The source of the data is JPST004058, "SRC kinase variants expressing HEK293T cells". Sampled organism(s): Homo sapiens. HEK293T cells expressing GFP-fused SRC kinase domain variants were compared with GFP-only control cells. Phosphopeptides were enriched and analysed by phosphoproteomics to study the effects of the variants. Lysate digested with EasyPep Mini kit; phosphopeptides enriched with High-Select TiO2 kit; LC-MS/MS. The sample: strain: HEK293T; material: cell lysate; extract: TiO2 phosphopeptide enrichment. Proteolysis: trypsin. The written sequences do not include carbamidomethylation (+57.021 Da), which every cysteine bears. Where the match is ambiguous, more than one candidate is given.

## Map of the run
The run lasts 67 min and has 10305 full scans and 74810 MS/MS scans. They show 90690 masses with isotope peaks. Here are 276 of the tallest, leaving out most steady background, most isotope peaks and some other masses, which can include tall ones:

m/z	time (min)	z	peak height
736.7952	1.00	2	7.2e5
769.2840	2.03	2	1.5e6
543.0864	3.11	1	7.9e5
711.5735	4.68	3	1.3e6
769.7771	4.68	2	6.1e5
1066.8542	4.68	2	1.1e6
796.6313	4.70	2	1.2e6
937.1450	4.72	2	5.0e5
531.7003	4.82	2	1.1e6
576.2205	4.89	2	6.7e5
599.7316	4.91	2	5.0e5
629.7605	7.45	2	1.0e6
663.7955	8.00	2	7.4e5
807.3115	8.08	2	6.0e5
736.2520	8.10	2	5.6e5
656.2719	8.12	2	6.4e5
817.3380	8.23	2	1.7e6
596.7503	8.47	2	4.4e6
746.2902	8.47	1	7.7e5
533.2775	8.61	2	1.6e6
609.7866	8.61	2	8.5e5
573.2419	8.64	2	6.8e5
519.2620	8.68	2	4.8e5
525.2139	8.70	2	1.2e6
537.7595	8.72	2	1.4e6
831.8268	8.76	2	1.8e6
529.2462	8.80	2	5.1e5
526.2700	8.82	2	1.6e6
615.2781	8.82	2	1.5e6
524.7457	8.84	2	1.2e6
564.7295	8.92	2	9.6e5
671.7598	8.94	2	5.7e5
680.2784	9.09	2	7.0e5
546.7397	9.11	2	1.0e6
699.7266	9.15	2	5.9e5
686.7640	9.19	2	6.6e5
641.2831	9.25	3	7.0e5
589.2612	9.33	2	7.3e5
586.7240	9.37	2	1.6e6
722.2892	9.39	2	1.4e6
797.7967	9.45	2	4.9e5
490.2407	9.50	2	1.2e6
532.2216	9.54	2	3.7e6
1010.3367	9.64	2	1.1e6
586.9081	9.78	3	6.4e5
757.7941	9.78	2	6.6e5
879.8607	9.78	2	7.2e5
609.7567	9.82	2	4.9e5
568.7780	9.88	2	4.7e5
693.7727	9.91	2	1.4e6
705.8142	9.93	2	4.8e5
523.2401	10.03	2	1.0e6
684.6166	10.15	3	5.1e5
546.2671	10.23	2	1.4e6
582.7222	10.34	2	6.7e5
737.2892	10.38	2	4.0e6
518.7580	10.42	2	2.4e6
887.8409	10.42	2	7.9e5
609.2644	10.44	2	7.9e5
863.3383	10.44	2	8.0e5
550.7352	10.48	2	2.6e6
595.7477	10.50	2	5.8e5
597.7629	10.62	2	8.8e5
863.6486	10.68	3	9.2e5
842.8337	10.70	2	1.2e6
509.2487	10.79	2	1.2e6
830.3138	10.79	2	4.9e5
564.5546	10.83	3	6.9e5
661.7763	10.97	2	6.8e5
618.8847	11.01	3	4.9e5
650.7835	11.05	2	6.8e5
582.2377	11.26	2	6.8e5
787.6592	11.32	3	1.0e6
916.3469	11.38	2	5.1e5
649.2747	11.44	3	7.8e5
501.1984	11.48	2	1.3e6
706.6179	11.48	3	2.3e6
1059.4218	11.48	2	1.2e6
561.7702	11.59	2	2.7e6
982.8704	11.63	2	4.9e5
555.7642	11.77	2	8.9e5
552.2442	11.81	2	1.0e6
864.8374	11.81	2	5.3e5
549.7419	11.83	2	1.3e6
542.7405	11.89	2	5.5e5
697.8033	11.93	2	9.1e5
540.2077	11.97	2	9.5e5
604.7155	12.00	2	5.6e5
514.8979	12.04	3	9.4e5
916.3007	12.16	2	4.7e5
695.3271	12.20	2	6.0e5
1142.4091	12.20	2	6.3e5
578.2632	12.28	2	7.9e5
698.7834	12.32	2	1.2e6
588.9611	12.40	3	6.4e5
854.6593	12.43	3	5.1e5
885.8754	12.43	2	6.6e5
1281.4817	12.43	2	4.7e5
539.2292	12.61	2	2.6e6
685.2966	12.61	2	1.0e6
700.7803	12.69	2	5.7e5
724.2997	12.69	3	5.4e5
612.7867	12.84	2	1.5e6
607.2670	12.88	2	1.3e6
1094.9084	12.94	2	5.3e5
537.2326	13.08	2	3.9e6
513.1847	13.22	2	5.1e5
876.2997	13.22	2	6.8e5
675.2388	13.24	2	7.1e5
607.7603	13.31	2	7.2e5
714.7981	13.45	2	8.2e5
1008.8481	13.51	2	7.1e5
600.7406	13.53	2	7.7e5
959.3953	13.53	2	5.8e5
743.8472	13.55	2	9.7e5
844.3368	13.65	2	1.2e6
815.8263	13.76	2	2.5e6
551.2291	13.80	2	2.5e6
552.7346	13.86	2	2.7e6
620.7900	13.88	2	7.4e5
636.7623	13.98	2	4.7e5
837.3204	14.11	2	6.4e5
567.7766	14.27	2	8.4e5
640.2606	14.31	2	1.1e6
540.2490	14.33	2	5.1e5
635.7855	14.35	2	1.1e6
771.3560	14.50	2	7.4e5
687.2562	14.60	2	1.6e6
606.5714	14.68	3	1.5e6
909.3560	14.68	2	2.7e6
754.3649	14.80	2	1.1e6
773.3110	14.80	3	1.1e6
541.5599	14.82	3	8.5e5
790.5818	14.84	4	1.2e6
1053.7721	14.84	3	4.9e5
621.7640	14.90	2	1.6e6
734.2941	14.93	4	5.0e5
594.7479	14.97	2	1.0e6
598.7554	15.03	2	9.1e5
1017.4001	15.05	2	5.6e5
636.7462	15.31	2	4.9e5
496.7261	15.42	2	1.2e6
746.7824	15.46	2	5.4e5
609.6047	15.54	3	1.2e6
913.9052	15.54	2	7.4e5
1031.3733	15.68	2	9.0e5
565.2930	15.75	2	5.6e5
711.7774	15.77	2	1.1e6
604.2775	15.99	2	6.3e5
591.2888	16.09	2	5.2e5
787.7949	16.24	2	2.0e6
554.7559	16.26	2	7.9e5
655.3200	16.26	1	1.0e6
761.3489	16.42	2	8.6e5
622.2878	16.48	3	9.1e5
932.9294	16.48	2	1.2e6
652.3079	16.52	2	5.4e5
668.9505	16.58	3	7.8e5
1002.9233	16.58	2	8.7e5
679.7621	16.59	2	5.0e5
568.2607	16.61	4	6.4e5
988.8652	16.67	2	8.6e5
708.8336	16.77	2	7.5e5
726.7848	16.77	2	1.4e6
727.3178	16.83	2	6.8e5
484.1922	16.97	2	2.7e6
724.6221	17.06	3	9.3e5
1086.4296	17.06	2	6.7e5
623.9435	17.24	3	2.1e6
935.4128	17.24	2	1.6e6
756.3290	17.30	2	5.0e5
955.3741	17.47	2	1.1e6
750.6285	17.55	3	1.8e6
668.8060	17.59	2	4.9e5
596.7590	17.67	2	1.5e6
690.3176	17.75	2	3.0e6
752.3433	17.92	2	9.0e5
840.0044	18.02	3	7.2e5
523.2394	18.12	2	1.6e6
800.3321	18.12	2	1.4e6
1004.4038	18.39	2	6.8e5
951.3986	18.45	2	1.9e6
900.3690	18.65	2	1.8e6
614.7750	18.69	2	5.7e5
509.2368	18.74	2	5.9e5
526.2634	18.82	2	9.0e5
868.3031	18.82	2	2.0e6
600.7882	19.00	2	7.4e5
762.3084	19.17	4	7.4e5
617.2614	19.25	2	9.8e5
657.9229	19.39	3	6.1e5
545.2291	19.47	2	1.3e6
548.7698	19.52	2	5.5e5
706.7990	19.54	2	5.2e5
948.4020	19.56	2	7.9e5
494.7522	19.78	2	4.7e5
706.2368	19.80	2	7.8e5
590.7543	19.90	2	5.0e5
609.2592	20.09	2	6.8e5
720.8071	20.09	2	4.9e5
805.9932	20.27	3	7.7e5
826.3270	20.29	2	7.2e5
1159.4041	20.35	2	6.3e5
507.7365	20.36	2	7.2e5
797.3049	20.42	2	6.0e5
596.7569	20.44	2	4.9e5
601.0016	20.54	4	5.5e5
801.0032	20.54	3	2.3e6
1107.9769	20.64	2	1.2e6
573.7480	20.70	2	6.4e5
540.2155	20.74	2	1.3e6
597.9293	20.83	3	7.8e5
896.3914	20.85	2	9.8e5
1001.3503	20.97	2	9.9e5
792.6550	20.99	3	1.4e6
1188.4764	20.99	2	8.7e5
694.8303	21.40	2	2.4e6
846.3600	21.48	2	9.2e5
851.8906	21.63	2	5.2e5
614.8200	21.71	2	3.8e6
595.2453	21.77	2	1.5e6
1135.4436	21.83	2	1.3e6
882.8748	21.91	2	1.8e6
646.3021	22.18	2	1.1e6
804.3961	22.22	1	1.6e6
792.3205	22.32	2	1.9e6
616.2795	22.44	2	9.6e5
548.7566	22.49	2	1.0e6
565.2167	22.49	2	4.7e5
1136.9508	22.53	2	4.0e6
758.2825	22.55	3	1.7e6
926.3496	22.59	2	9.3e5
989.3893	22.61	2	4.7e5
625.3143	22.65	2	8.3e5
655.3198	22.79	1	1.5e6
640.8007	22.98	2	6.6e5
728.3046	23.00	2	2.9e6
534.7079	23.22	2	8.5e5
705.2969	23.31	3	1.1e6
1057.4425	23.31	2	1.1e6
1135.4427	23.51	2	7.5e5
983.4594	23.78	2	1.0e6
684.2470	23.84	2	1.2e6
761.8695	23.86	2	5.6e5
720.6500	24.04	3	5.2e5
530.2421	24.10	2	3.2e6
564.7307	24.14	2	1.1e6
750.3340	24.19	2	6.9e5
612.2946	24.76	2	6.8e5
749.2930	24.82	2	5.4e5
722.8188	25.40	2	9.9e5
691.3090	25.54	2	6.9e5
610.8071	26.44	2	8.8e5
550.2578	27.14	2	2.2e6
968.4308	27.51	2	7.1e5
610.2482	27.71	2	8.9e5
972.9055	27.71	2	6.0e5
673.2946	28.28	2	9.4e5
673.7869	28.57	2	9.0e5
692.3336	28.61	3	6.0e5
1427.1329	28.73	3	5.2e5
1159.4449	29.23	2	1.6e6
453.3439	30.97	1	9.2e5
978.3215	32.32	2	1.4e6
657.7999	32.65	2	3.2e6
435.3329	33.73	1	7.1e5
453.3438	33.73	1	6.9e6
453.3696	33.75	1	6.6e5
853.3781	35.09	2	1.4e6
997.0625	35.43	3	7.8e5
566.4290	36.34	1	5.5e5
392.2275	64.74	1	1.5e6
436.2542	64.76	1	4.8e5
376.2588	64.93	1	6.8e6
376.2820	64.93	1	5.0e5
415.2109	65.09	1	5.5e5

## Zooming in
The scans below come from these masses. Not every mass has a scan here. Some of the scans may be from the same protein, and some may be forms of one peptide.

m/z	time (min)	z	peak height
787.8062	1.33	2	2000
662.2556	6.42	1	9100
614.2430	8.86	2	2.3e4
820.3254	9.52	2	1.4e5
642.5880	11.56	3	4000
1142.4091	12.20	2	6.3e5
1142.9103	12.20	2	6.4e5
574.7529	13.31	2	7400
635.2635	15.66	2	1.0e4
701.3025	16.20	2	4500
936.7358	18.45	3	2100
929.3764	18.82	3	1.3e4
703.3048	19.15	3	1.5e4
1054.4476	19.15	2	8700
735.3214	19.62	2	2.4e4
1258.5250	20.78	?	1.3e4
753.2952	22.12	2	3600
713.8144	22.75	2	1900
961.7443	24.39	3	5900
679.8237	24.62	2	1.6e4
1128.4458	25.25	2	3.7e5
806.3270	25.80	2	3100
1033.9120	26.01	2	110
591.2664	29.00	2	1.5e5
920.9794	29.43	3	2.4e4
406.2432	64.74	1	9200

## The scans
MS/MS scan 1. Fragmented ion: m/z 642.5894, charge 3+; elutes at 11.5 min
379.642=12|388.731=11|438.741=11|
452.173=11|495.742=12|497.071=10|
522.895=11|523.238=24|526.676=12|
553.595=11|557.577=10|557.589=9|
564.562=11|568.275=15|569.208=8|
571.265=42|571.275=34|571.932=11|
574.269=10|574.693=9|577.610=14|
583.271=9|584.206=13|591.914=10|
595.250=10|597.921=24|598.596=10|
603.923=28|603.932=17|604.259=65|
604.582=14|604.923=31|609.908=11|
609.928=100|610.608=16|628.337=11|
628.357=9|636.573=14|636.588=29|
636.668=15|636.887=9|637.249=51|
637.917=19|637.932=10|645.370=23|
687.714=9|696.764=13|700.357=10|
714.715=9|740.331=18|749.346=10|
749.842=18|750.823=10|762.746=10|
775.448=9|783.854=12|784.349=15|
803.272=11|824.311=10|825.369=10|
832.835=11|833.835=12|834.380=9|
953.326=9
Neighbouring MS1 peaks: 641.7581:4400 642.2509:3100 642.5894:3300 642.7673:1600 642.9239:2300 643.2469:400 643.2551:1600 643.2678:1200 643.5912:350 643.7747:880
What it could be: {"CTS[+79.9663]PRSS[+79.9663]DTEENVKR": "50%", "CTS[+79.9663]PRS[+79.9663]SDTEENVKR": "35%", "CTSPRS[+79.9663]S[+79.9663]DTEENVKR": "5%"}
The fragments leave the site open.
From: Myc proto-oncogene protein (MYC, P01106)
Fragment ions under the best match: {"495.742": "y8(2+)", "609.928": "prec-H3PO4(3+)", "628.337": "y5-NH3", "636.588": "prec-H2O(3+)", "645.370": "y5", "700.357": "y12-H3PO4(2+)", "740.331": "y12-H2O(2+)", "749.346": "y12(2+)", "762.746": "b12(2+)", "783.854": "y13-H3PO4(2+)", "784.349": "y13-H3PO4(2+) iso1", "803.272": "b13-H2O(2+)", "824.311": "y13-NH3(2+)", "832.835": "y13(2+)", "834.380": "y14-H3PO4(2+)", "953.326": "b8-H3PO4"}

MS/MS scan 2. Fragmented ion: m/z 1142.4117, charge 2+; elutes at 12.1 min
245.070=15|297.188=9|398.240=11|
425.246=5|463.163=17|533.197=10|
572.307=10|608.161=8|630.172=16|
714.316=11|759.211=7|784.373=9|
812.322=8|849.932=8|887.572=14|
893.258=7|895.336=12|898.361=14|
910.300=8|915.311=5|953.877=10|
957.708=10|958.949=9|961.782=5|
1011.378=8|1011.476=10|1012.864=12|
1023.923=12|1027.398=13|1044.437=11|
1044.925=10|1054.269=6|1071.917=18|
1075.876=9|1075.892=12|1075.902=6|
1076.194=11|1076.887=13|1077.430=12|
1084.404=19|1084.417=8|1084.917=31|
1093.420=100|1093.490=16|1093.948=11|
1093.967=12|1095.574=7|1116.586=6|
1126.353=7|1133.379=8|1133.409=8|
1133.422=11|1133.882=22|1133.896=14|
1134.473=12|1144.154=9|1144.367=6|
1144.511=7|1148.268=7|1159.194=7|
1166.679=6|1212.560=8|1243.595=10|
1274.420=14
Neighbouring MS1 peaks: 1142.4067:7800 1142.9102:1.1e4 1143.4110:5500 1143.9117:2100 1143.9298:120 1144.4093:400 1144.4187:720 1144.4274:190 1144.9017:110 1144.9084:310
What it could be: {"KPAQEETEETSS[+79.9663]QES[+79.9663]AEED": "55%", "KPAQEETEETS[+79.9663]SQES[+79.9663]AEED": "20%", "KPAQEETEET[+79.9663]SSQES[+79.9663]AEED": "15%"}
The fragments leave the site open.
From: High mobility group protein HMGI-C (HMGA2, P52926)
Fragment ions under the best match: {"297.188": "b3", "425.246": "b4", "463.163": "y4", "630.172": "y5", "714.316": "b13-H3PO4(2+)", "759.211": "y6", "784.373": "b7", "1011.378": "b17(2+)", "1054.269": "y8", "1075.892": "b18(2+)", "1093.420": "prec-H3PO4(2+)", "1133.409": "prec-H2O(2+)", "1133.896": "prec-NH3(2+)", "1144.367": "y10-H3PO4", "1212.560": "b11-H2O"}

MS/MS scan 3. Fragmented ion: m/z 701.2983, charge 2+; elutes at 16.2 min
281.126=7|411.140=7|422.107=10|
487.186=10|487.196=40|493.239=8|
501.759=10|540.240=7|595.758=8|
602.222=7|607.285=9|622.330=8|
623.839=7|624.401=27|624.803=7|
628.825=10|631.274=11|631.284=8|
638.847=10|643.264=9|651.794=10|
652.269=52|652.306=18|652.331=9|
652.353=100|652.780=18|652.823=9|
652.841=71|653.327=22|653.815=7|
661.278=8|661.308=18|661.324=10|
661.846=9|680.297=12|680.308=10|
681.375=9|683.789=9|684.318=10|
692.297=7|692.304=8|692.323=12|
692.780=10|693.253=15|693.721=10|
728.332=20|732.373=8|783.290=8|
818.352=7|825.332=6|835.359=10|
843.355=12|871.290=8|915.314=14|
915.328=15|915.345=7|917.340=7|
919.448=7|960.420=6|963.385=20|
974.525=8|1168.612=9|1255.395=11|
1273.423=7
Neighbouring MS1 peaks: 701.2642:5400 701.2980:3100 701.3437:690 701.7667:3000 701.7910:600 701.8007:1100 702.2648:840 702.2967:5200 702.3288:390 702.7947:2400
What it could be: no reliable match

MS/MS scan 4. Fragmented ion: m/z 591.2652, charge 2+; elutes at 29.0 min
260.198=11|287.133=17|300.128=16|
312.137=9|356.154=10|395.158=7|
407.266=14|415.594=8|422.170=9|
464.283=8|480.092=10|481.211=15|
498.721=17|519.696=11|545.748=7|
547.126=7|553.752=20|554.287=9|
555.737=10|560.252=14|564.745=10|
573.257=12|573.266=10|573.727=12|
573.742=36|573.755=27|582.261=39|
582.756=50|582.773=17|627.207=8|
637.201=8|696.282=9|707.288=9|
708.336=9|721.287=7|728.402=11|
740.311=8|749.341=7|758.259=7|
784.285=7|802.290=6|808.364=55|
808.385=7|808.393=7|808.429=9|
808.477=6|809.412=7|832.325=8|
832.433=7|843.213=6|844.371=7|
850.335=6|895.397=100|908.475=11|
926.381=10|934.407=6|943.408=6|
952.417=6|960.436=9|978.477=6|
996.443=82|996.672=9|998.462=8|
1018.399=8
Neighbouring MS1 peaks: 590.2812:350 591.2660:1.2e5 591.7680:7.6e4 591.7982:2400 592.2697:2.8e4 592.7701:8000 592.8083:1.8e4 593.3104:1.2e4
What it could be: {"GQTSTY[+79.9663]GFLK": "98%"}
From: RNA-binding protein 15 (RBM15, Q96T37)
Fragment ions: {"260.198": "y2", "287.133": "b3", "356.154": "b4-H2O", "407.266": "y3", "464.283": "y4", "498.721": "y8(2+)", "553.752": "y9-H2O(2+)", "582.261": "prec-H2O(2+)", "582.756": "prec-NH3(2+)", "808.364": "y6", "895.397": "y7", "996.443": "y8", "1018.399": "b9-NH3"}

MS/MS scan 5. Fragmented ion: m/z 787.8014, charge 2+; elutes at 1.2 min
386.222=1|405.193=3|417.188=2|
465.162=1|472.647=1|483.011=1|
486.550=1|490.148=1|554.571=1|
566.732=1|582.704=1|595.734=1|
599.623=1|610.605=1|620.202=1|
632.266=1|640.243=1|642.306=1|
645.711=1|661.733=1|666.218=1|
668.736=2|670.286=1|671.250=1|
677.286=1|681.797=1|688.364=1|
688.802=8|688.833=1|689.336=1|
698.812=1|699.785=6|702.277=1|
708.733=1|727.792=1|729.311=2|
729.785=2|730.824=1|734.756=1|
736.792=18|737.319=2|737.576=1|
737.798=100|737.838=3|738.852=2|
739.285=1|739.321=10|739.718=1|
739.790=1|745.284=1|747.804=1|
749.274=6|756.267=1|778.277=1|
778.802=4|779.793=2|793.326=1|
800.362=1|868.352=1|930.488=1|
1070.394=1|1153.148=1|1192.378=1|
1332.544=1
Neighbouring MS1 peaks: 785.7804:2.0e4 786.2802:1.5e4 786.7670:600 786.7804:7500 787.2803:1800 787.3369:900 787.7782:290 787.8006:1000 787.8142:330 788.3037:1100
What it could be: {"S[+79.9663]HSSSASSAESQDSK": "15%", "SHSSSASS[+79.9663]AESQDSK": "10%", "SHSSSASSAESQDS[+79.9663]K": "10%", "SHSSSASSAES[+79.9663]QDSK": "5%", "none of these": "60%"}
The fragments leave the site open.
From: E3 ubiquitin-protein ligase RBBP6 (RBBP6, Q7Z6E9), if the peptide is right
Fragment ions under the best match: {"417.188": "y8-H2O(2+)", "778.802": "prec-H2O(2+)"}

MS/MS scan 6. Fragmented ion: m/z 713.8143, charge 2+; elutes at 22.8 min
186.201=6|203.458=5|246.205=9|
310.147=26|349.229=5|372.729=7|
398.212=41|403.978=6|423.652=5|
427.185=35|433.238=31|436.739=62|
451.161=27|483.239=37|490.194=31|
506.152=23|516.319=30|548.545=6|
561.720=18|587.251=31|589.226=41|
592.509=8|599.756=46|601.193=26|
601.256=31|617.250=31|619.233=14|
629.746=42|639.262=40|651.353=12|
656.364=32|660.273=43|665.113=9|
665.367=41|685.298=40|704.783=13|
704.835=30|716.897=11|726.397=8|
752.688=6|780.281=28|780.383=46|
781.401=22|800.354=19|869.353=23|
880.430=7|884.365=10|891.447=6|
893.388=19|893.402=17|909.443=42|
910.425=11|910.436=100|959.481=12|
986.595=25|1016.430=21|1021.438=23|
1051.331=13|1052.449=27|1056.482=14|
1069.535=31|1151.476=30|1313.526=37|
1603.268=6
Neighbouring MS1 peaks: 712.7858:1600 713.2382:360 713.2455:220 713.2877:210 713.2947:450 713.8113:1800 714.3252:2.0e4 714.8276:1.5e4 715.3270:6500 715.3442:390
What it could be: {"LDECEEAFQGTK": "99%"}
From: Proteasome activator complex subunit 3 (PSME3, P61289)
Fragment ions: {"433.238": "y4", "599.756": "y10(2+)", "651.353": "y6", "780.383": "y7", "909.443": "y8", "1052.449": "y9-NH3", "1313.526": "y11"}

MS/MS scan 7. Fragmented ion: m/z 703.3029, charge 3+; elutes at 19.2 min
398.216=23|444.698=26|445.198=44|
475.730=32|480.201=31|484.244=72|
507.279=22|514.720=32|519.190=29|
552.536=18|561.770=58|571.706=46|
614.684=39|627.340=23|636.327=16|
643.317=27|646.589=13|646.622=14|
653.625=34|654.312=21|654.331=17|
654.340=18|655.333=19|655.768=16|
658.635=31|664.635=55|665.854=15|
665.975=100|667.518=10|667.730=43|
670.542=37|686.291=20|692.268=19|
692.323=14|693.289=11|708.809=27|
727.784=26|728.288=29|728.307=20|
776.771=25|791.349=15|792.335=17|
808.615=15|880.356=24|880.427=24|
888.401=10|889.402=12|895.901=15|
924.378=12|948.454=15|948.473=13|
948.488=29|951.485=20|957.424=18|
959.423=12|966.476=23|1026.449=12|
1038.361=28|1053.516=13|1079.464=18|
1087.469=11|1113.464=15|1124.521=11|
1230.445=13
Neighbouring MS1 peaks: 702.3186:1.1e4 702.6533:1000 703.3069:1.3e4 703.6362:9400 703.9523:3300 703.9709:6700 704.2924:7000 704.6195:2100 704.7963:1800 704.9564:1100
What it could be: {"FIHQQPQSSS[+79.9663]PVY[+79.9663]GSSAK": "70%", "FIHQQPQSSS[+79.9663]PVYGS[+79.9663]SAK": "10%", "none of these": "20%"}
The fragments leave the site open.
From: Paxillin (PXN, P49023), if the peptide is right
Fragment ions under the best match: {"398.216": "b3", "444.698": "y8(2+)", "519.190": "y9-H2O(2+)", "561.770": "b10-H3PO4(2+)", "571.706": "y10(2+)", "636.327": "b5-H2O", "654.340": "b5", "692.268": "y6", "708.809": "b12(2+)", "727.784": "y13(2+)", "728.288": "y13(2+) iso1", "791.349": "y7", "888.401": "y8", "924.378": "y16(2+)", "948.473": "b8-H2O", "957.424": "y9-H3PO4", "966.476": "b8", "1038.361": "y9-NH3", "1053.516": "b9"}

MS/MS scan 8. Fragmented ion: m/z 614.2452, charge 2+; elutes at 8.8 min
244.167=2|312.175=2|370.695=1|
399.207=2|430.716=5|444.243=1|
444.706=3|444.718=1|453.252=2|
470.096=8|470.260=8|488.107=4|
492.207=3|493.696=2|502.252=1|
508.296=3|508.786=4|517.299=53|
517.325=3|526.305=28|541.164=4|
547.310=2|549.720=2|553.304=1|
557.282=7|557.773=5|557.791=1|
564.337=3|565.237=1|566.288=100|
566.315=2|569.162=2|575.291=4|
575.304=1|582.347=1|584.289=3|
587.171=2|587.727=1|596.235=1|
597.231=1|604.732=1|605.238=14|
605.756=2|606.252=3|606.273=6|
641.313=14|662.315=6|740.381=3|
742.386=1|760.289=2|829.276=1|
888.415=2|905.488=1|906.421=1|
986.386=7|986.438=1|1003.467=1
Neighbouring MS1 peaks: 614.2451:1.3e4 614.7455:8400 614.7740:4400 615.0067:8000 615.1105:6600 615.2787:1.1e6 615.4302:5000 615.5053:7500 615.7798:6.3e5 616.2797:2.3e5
What it could be: {"EDY[+79.9663]VGGQSHR": "99%"}
From: E3 ubiquitin-protein ligase RBBP6 (RBBP6, Q7Z6E9)
Fragment ions: {"312.175": "y2", "370.695": "y7(2+)", "399.207": "y3", "470.096": "b3-H2O", "488.107": "b3", "492.207": "y8(2+)", "549.720": "y9(2+)", "566.288": "y5-H2O", "569.162": "b4-H2O", "584.289": "y5", "587.171": "b4", "605.238": "prec-H2O(2+)", "641.313": "y6", "740.381": "y7", "829.276": "b7"}

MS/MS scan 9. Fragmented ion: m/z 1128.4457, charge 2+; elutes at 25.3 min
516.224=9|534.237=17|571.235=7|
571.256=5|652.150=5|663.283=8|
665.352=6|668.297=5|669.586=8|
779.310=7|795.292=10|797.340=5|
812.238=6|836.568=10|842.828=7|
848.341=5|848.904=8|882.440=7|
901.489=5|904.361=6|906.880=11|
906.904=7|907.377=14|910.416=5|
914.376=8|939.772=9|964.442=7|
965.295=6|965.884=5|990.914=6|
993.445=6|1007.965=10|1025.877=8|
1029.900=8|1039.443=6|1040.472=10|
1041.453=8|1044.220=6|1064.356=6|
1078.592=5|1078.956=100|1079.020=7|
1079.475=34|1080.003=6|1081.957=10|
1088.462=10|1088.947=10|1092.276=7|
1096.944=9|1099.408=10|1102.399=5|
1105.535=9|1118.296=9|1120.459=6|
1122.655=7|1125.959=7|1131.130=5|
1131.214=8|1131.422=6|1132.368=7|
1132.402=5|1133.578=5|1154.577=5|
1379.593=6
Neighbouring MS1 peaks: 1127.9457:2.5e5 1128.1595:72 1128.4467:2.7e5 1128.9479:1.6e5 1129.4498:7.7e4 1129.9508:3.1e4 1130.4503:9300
What it could be: none found

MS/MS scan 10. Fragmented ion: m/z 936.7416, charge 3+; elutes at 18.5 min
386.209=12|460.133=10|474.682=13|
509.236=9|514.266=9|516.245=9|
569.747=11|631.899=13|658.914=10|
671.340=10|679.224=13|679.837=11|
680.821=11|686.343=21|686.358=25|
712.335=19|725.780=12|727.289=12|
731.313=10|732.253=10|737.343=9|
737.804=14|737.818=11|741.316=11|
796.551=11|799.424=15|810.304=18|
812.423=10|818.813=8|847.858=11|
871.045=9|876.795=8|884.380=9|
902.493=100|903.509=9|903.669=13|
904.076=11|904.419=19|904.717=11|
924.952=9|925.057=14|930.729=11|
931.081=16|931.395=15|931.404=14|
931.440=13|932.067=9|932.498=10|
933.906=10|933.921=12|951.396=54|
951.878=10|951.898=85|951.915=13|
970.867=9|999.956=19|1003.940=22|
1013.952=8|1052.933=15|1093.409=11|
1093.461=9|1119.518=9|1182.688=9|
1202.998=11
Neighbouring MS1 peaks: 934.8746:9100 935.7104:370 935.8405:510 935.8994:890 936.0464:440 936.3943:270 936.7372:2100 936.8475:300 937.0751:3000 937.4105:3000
What it could be: {"AAKEDS[+79.9663]QPGEQNDQGETGSLPGQQEK": "90%"}
From: Zinc finger and BTB domain-containing protein 40 (ZBTB40, Q9NUA8)
Fragment ions: {"386.209": "y3-H2O", "514.266": "y4-H2O", "679.837": "y13(2+)", "686.343": "y6", "712.335": "b7-H3PO4", "725.780": "b13(2+)", "737.343": "y14(2+)", "799.424": "y7", "810.304": "b7", "884.380": "b17-H3PO4(2+)", "904.076": "prec-H3PO4(3+)", "930.729": "prec-H2O(3+)", "999.956": "y19(2+)", "1052.933": "b20-H2O(2+)", "1093.409": "b10", "1202.998": "b23(2+)"}

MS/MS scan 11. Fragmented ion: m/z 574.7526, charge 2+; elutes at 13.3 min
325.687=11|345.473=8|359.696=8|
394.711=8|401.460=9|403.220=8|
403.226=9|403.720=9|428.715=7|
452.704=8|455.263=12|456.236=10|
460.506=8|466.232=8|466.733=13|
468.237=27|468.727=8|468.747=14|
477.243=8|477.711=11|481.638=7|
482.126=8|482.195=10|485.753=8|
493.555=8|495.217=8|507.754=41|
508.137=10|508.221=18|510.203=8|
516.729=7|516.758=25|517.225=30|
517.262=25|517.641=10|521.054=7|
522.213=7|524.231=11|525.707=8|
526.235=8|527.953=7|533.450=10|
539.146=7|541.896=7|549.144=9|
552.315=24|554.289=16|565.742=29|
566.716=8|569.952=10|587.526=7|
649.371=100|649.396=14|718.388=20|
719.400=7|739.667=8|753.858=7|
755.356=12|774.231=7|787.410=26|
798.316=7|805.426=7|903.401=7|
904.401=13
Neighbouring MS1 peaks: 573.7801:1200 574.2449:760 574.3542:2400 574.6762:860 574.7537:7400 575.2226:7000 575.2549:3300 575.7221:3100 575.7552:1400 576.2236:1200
What it could be: {"TGSSS[+79.9663]PPGGPPK": "95%"}
From: Paxillin (PXN, P49023)
Fragment ions: {"359.696": "y8-H3PO4(2+)", "455.263": "y5", "482.126": "b5-H2O", "524.231": "y11(2+)", "552.315": "y6", "649.371": "y7", "718.388": "y8-H3PO4", "805.426": "y9-H3PO4", "903.401": "y9"}

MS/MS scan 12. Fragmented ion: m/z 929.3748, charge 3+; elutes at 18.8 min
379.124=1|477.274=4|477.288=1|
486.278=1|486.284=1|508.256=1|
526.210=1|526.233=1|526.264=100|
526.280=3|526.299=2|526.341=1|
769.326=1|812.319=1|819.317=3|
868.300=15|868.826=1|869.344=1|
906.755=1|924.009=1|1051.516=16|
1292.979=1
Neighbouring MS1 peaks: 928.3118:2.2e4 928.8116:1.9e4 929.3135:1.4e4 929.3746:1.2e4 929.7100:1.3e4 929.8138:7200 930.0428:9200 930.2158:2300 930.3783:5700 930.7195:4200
What it could be: no peptide assigned

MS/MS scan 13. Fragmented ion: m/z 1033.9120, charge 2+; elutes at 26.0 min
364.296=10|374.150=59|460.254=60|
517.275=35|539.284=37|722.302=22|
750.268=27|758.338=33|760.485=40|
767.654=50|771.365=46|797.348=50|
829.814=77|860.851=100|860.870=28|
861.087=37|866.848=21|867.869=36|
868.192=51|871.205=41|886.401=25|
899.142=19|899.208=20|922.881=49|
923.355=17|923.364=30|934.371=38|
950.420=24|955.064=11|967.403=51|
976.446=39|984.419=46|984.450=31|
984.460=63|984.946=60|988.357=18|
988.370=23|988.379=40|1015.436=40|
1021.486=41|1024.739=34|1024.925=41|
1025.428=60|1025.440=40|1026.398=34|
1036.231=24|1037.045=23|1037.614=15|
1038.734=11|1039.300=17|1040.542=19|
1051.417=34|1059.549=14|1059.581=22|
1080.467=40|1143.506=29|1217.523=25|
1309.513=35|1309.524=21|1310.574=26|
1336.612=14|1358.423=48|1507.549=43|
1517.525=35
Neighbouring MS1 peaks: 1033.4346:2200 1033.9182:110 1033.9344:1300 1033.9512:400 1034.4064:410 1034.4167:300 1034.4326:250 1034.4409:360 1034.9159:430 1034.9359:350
What it could be: {"VNCYGQEVESMET[+79.9663]PESK": "50%", "VNCYGQEVES[+79.9663]METPESK": "20%", "VNCYGQEVESMETPES[+79.9663]K": "20%"}
The fragments leave the site open.
From: Zinc finger and BTB domain-containing protein 14 (ZBTB14, O43829)
Fragment ions under the best match: {"374.150": "b3", "722.302": "b6", "950.420": "b8", "988.370": "y8"}

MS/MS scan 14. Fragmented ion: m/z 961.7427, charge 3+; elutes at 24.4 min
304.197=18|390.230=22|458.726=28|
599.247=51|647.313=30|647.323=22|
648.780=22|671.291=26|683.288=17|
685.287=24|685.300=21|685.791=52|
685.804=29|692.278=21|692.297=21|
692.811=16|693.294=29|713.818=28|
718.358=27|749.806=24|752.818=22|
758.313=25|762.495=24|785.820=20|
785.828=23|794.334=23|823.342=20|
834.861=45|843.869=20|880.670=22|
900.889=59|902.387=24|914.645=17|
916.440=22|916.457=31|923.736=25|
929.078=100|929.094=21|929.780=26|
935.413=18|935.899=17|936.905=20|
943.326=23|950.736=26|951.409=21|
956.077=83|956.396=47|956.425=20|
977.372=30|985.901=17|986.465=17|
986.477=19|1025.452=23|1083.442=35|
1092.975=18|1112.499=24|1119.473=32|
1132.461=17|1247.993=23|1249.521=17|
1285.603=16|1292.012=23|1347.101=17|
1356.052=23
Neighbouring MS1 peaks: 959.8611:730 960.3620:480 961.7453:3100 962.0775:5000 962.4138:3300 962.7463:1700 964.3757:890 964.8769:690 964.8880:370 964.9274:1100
What it could be: {"AETEEAAHSVSQEMSVNS[+79.9663]PTAQESQR": "90%"}
From: Zinc finger and BTB domain-containing protein 40 (ZBTB40, Q9NUA8)
Fragment ions: {"458.726": "y8(2+)", "599.247": "y10(2+)", "647.313": "y5", "648.780": "y11(2+)", "683.288": "y12-H2O(2+)", "685.300": "b13(2+)", "685.804": "b13(2+) iso1", "692.297": "y12(2+)", "718.358": "y6", "785.820": "b15-NH3(2+)", "794.334": "b15(2+)", "834.861": "b16-H2O(2+)", "843.869": "b16(2+)", "900.889": "b17(2+)", "916.440": "y8", "929.078": "prec-H3PO4(3+)", "935.413": "b18-H3PO4(2+)", "956.077": "prec-NH3(3+)", "1025.452": "b10", "1083.442": "y9", "1112.499": "b11", "1285.603": "y12-H3PO4"}

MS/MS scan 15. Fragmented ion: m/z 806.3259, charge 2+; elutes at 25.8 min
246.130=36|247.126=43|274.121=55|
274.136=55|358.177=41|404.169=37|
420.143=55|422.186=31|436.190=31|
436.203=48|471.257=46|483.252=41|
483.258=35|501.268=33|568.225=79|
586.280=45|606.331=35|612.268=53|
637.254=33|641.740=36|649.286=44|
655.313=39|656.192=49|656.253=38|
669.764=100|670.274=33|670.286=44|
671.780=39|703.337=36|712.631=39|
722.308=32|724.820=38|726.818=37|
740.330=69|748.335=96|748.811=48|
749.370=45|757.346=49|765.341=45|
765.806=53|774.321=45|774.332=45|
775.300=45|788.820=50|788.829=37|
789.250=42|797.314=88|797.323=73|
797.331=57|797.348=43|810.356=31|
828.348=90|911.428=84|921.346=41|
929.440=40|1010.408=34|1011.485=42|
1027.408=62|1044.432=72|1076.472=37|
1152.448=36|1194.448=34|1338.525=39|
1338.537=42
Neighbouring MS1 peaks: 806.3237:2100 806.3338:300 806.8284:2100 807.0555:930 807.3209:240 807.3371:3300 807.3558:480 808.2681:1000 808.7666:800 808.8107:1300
What it could be: {"CIFM[+15.9949]SETQSS[+79.9663]PTK": "60%", "CIFM[+15.9949]SETQSSPT[+79.9663]K": "15%", "CIFM[+15.9949]SETQS[+79.9663]SPTK": "15%"}
The fragments leave the site open.
From: E3 SUMO-protein ligase PIAS2 (PIAS2, O75928)
Fragment ions under the best match: {"274.121": "b2", "501.268": "y5-H3PO4", "568.225": "b4", "669.764": "y11(2+)", "774.321": "prec-CH4SO(2+)", "797.323": "prec-H2O(2+)", "828.348": "y7", "1338.525": "y11"}

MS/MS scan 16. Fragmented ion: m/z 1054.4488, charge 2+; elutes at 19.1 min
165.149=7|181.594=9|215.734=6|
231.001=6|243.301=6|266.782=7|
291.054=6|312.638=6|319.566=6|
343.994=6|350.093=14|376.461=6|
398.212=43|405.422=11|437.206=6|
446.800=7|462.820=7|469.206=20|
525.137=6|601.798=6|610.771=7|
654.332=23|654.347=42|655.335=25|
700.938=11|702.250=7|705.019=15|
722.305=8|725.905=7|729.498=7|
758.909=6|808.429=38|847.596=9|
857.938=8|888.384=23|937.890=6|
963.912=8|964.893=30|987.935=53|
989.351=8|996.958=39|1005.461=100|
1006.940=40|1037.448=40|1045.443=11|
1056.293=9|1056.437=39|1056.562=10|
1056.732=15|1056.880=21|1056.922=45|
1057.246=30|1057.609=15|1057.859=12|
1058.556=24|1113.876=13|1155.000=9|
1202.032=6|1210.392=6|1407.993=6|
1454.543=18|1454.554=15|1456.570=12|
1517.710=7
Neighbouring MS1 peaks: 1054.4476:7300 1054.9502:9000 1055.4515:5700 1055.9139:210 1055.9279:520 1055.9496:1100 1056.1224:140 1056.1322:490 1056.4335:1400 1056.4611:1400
What it could be: {"FIHQQPQSSS[+79.9663]PVY[+79.9663]GSSAK": "15%", "FIHQQPQSS[+79.9663]SPVY[+79.9663]GSSAK": "10%", "FIHQQPQS[+79.9663]SS[+79.9663]PVYGSSAK": "5%", "FIHQQPQSS[+79.9663]S[+79.9663]PVYGSSAK": "5%", "none of these": "65%"}
The fragments leave the site open.
From: Paxillin (PXN, P49023), if the peptide is right
Fragment ions under the best match: {"398.212": "b3", "654.332": "b5", "888.384": "y8", "1005.461": "prec-H3PO4(2+)", "1045.443": "prec-H2O(2+)", "1454.554": "y13"}

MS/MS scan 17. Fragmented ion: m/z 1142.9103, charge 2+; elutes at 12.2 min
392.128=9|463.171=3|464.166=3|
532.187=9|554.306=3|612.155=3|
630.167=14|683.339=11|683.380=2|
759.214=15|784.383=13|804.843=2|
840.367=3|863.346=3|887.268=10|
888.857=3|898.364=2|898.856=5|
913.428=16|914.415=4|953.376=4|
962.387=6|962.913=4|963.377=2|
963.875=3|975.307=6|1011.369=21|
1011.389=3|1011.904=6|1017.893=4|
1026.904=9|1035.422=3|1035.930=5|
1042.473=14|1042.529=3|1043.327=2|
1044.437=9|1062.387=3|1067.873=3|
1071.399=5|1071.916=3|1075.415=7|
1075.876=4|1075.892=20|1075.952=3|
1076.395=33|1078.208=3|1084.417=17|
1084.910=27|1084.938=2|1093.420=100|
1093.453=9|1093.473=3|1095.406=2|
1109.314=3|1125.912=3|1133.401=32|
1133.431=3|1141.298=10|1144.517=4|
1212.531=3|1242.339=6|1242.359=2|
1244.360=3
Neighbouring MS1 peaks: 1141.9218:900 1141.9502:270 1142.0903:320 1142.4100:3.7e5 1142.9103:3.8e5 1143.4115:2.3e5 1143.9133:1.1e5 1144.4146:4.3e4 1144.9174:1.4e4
What it could be: {"KPAQEETEETS[+79.9663]SQES[+79.9663]AEED with an M+1 precursor": "55%", "KPAQEETEETSS[+79.9663]QES[+79.9663]AEED with an M+1 precursor": "30%", "KPAQEETEETS[+79.9663]S[+79.9663]QESAEED with an M+1 precursor": "5%"}
The fragments leave the site open.
From: High mobility group protein HMGI-C (HMGA2, P52926)
Fragment ions under the best match: {"392.128": "y3", "463.171": "y4", "532.187": "y5-H3PO4", "612.155": "y5-H2O", "630.167": "y5", "683.339": "b6", "759.214": "y6", "784.383": "b7", "887.268": "y7", "913.428": "b8", "962.387": "b17-H3PO4(2+)", "1011.369": "b17(2+)", "1026.904": "b18-H3PO4(2+)", "1042.473": "b9", "1043.327": "y9-H3PO4", "1075.892": "b18(2+)", "1076.395": "b18(2+) iso1", "1093.420": "prec-H3PO4(2+)", "1133.401": "prec-H2O(2+)", "1141.298": "y9", "1212.531": "b11-H3PO4", "1242.339": "y10"}

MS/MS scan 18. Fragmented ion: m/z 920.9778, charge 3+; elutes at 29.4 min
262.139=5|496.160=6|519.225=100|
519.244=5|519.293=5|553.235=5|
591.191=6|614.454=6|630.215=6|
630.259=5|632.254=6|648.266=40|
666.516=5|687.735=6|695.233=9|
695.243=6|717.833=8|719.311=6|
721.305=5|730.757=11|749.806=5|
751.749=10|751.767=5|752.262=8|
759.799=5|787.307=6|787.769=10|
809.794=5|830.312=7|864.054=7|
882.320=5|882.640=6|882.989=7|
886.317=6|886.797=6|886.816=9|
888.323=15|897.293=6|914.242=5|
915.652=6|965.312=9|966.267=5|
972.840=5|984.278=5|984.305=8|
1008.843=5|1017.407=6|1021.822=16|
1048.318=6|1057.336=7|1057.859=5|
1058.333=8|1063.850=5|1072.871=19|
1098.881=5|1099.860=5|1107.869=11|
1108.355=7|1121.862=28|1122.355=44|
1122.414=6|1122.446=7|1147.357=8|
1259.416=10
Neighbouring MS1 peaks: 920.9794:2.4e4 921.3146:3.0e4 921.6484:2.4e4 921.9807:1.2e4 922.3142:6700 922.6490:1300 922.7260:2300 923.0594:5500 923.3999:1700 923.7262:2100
What it could be: {"DHFY[+79.9663]SDDDAIEADS[+79.9663]EGDAEPCDK": "65%", "DHFYS[+79.9663]DDDAIEADS[+79.9663]EGDAEPCDK": "25%"}
The fragments leave the site open.
From: RRP15-like protein (RRP15, Q9Y3B9)
Fragment ions under the best match: {"262.139": "y2", "519.225": "y4", "630.215": "b10(2+)", "630.259": "y5-H2O", "648.266": "y5", "719.311": "y6", "751.749": "y13(2+)", "787.769": "b13(2+)", "882.640": "y22(3+)", "886.797": "b15-H3PO4(2+)", "888.323": "prec-H3PO4(3+)", "972.840": "b17-H3PO4(2+)", "1021.822": "b17(2+)", "1048.318": "b18-H2O(2+)", "1057.336": "b18(2+)", "1072.871": "b19-H3PO4(2+)", "1121.862": "b19(2+)", "1122.355": "b19(2+) iso1", "1259.416": "b10"}

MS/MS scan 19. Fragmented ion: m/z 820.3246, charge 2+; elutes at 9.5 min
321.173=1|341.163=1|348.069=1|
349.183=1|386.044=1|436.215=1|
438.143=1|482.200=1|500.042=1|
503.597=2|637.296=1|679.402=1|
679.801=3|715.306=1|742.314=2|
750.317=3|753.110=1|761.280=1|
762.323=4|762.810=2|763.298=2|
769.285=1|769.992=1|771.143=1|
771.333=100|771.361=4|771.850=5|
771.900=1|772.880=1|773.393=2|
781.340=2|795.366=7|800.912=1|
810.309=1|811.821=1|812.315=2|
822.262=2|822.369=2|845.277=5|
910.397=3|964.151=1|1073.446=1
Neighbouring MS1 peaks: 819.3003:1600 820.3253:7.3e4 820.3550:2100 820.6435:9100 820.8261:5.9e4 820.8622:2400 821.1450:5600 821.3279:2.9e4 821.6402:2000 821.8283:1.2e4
What it could be: {"GGS[+79.9663]REYDTGGGSSSSR": "95%"}
From: RNA-binding protein 15 (RBM15, Q96T37)
Fragment ions: {"349.183": "y3", "436.215": "y4", "438.143": "b4", "637.296": "y7", "679.801": "y13(2+)", "763.298": "y14(2+)", "771.333": "prec-H3PO4(2+)", "795.366": "y9", "811.821": "prec-NH3(2+)", "845.277": "b7", "910.397": "y10", "1073.446": "y11"}

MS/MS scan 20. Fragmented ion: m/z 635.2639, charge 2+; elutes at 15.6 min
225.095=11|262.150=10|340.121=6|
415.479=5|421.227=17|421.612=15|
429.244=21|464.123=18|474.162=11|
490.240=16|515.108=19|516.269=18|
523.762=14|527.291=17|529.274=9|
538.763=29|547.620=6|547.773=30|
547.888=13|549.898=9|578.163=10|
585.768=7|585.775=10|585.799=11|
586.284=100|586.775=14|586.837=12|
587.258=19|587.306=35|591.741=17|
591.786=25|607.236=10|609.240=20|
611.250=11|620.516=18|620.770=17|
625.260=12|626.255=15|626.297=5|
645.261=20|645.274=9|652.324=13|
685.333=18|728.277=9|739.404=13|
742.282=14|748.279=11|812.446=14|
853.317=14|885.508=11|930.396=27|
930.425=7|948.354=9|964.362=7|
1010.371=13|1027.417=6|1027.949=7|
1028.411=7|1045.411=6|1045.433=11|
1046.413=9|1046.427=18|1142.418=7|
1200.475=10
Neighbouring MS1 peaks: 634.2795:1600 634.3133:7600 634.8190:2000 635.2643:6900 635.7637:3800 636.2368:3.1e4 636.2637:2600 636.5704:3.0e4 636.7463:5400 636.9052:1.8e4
What it could be: {"SHDGLDGPTY[+79.9663]K": "35%", "none of these": "65%"}
From: Proteasome activator complex subunit 3 (PSME3, P61289), if the peptide is right
Fragment ions: {"225.095": "b2", "340.121": "b3", "474.162": "y3-NH3", "586.284": "prec-H3PO4(2+)", "591.741": "y10(2+)", "607.236": "b6-H2O", "625.260": "b6", "626.255": "prec-H2O(2+)", "645.261": "y5", "742.282": "y6-H2O", "930.396": "y8", "1027.417": "y9-H2O", "1028.411": "y9-NH3", "1045.433": "y9"}

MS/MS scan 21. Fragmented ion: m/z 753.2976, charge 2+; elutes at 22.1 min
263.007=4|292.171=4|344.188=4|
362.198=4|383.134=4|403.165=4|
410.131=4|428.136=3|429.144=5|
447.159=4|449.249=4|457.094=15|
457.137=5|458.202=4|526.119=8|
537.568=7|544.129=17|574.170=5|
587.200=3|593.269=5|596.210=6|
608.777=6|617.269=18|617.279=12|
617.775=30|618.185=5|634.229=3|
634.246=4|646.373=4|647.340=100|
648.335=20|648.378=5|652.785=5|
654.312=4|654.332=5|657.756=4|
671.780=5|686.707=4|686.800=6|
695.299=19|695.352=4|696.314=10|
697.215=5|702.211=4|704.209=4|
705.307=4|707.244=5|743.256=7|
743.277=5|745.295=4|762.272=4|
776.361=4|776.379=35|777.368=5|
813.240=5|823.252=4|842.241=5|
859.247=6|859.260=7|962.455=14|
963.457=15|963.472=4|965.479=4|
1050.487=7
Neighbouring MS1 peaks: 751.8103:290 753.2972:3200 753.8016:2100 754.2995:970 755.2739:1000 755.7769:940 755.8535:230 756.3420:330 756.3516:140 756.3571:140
What it could be: {"SSS[+79.9663]DSWEPTSAGSK": "65%", "SS[+79.9663]SDSWEPTSAGSK": "10%", "S[+79.9663]SSDSWEPTSAGSK": "5%", "SSSDS[+79.9663]WEPTSAGSK": "5%"}
The fragments leave the site open.
From: SMC5-SMC6 complex localization factor protein 2 (SLF2, Q8IX21)
Fragment ions under the best match: {"344.188": "y4-H2O", "362.198": "y4", "457.094": "b4", "526.119": "b5-H2O", "544.129": "b5", "617.269": "y12-H3PO4(2+)", "647.340": "y7", "657.756": "y12-NH3(2+)", "776.379": "y8", "859.247": "b7", "962.455": "y9", "963.457": "y9 iso1"}

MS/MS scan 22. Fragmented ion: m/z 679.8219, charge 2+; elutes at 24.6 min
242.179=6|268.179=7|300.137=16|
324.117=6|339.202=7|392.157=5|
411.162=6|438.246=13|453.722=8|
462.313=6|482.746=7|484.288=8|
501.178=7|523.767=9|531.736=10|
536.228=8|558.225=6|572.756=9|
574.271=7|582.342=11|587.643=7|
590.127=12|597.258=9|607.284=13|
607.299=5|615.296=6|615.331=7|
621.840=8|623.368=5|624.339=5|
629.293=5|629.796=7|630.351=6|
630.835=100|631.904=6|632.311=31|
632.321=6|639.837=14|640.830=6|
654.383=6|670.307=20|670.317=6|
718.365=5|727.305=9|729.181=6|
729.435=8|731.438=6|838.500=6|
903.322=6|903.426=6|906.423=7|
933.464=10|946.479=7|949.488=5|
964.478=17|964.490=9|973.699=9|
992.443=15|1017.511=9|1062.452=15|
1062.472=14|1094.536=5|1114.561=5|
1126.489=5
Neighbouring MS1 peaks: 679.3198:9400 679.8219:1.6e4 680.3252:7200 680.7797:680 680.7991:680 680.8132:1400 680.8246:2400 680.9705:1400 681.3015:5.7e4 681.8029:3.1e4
What it could be: {"TLIKS[+79.9663]EPVS[+79.9663]PK": "99%"}
From: Chromodomain-helicase-DNA-binding protein 9 (CHD9, Q3L8U1)
Fragment ions: {"411.162": "y3", "523.767": "y9-H3PO4(2+)", "572.756": "y9(2+)", "607.284": "y5", "629.293": "y10(2+)", "629.796": "y10(2+) iso1", "630.835": "prec-H3PO4(2+)", "654.383": "b6-H3PO4", "903.322": "y7", "1017.511": "b9-H3PO4", "1114.561": "b10-H3PO4", "1126.489": "y9-H2O"}

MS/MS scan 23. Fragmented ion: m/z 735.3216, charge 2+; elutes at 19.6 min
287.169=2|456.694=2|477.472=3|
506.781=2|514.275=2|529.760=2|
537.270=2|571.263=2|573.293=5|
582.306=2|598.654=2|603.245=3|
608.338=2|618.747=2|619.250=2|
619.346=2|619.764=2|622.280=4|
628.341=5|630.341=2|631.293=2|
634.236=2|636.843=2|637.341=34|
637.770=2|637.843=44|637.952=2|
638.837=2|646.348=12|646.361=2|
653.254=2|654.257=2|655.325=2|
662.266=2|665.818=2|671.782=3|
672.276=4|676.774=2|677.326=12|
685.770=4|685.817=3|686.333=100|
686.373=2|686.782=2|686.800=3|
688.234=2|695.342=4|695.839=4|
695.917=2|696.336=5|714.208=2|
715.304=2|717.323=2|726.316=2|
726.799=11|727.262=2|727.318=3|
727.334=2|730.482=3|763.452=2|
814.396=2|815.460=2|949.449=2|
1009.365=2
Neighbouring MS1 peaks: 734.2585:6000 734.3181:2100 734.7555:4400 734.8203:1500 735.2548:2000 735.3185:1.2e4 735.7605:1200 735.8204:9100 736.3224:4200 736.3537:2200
What it could be: unidentified

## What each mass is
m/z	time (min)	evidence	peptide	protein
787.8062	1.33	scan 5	S[+79.9663]HSSSASSAESQDSK (only a guess)	RBBP6, if the peptide is right
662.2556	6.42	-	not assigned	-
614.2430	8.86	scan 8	EDY[+79.9663]VGGQSHR	RBBP6
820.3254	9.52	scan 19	GGS[+79.9663]REYDTGGGSSSSR	RBM15
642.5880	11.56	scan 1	CTS[+79.9663]PRSS[+79.9663]DTEENVKR (site uncertain)	MYC
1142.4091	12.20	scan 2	KPAQEETEETSS[+79.9663]QES[+79.9663]AEED (site uncertain)	HMGA2
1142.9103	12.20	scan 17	KPAQEETEETS[+79.9663]SQES[+79.9663]AEED with an M+1 precursor (site uncertain)	HMGA2
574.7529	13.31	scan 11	TGSSS[+79.9663]PPGGPPK	PXN
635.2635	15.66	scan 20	SHDGLDGPTY[+79.9663]K (only a guess)	PSME3, if the peptide is right
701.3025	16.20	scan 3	not assigned	-
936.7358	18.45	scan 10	AAKEDS[+79.9663]QPGEQNDQGETGSLPGQQEK	ZBTB40
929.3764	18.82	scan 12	not assigned	-
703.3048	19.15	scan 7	FIHQQPQSSS[+79.9663]PVY[+79.9663]GSSAK (uncertain)	PXN, if the peptide is right
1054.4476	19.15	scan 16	FIHQQPQSSS[+79.9663]PVY[+79.9663]GSSAK (only a guess)	PXN, if the peptide is right
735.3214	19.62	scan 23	not assigned	-
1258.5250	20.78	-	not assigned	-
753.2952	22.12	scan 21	SSS[+79.9663]DSWEPTSAGSK (site uncertain)	SLF2
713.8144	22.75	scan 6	LDECEEAFQGTK	PSME3
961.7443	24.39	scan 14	AETEEAAHSVSQEMSVNS[+79.9663]PTAQESQR	ZBTB40
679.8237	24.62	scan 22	TLIKS[+79.9663]EPVS[+79.9663]PK	CHD9
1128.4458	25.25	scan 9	not assigned	-
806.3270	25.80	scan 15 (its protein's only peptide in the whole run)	CIFM[+15.9949]SETQSS[+79.9663]PTK (site uncertain)	PIAS2 (rests on one peptide)
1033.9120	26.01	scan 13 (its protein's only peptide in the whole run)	VNCYGQEVESMET[+79.9663]PESK (site uncertain)	ZBTB14 (rests on one peptide)
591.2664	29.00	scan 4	GQTSTY[+79.9663]GFLK	RBM15
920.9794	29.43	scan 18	DHFY[+79.9663]SDDDAIEADS[+79.9663]EGDAEPCDK (site uncertain)	RRP15
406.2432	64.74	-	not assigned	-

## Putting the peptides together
- Scans 4 and 19: 2 peptides of RNA-binding protein 15 (RBM15, Q96T37). These scans cover residues 107-122 and 411-420 of its 977 residues.
- Scans 10 and 14: 2 peptides of Zinc finger and BTB domain-containing protein 40 (ZBTB40, Q9NUA8). These scans cover residues 173-198 and 698-723 of its 1239 residues.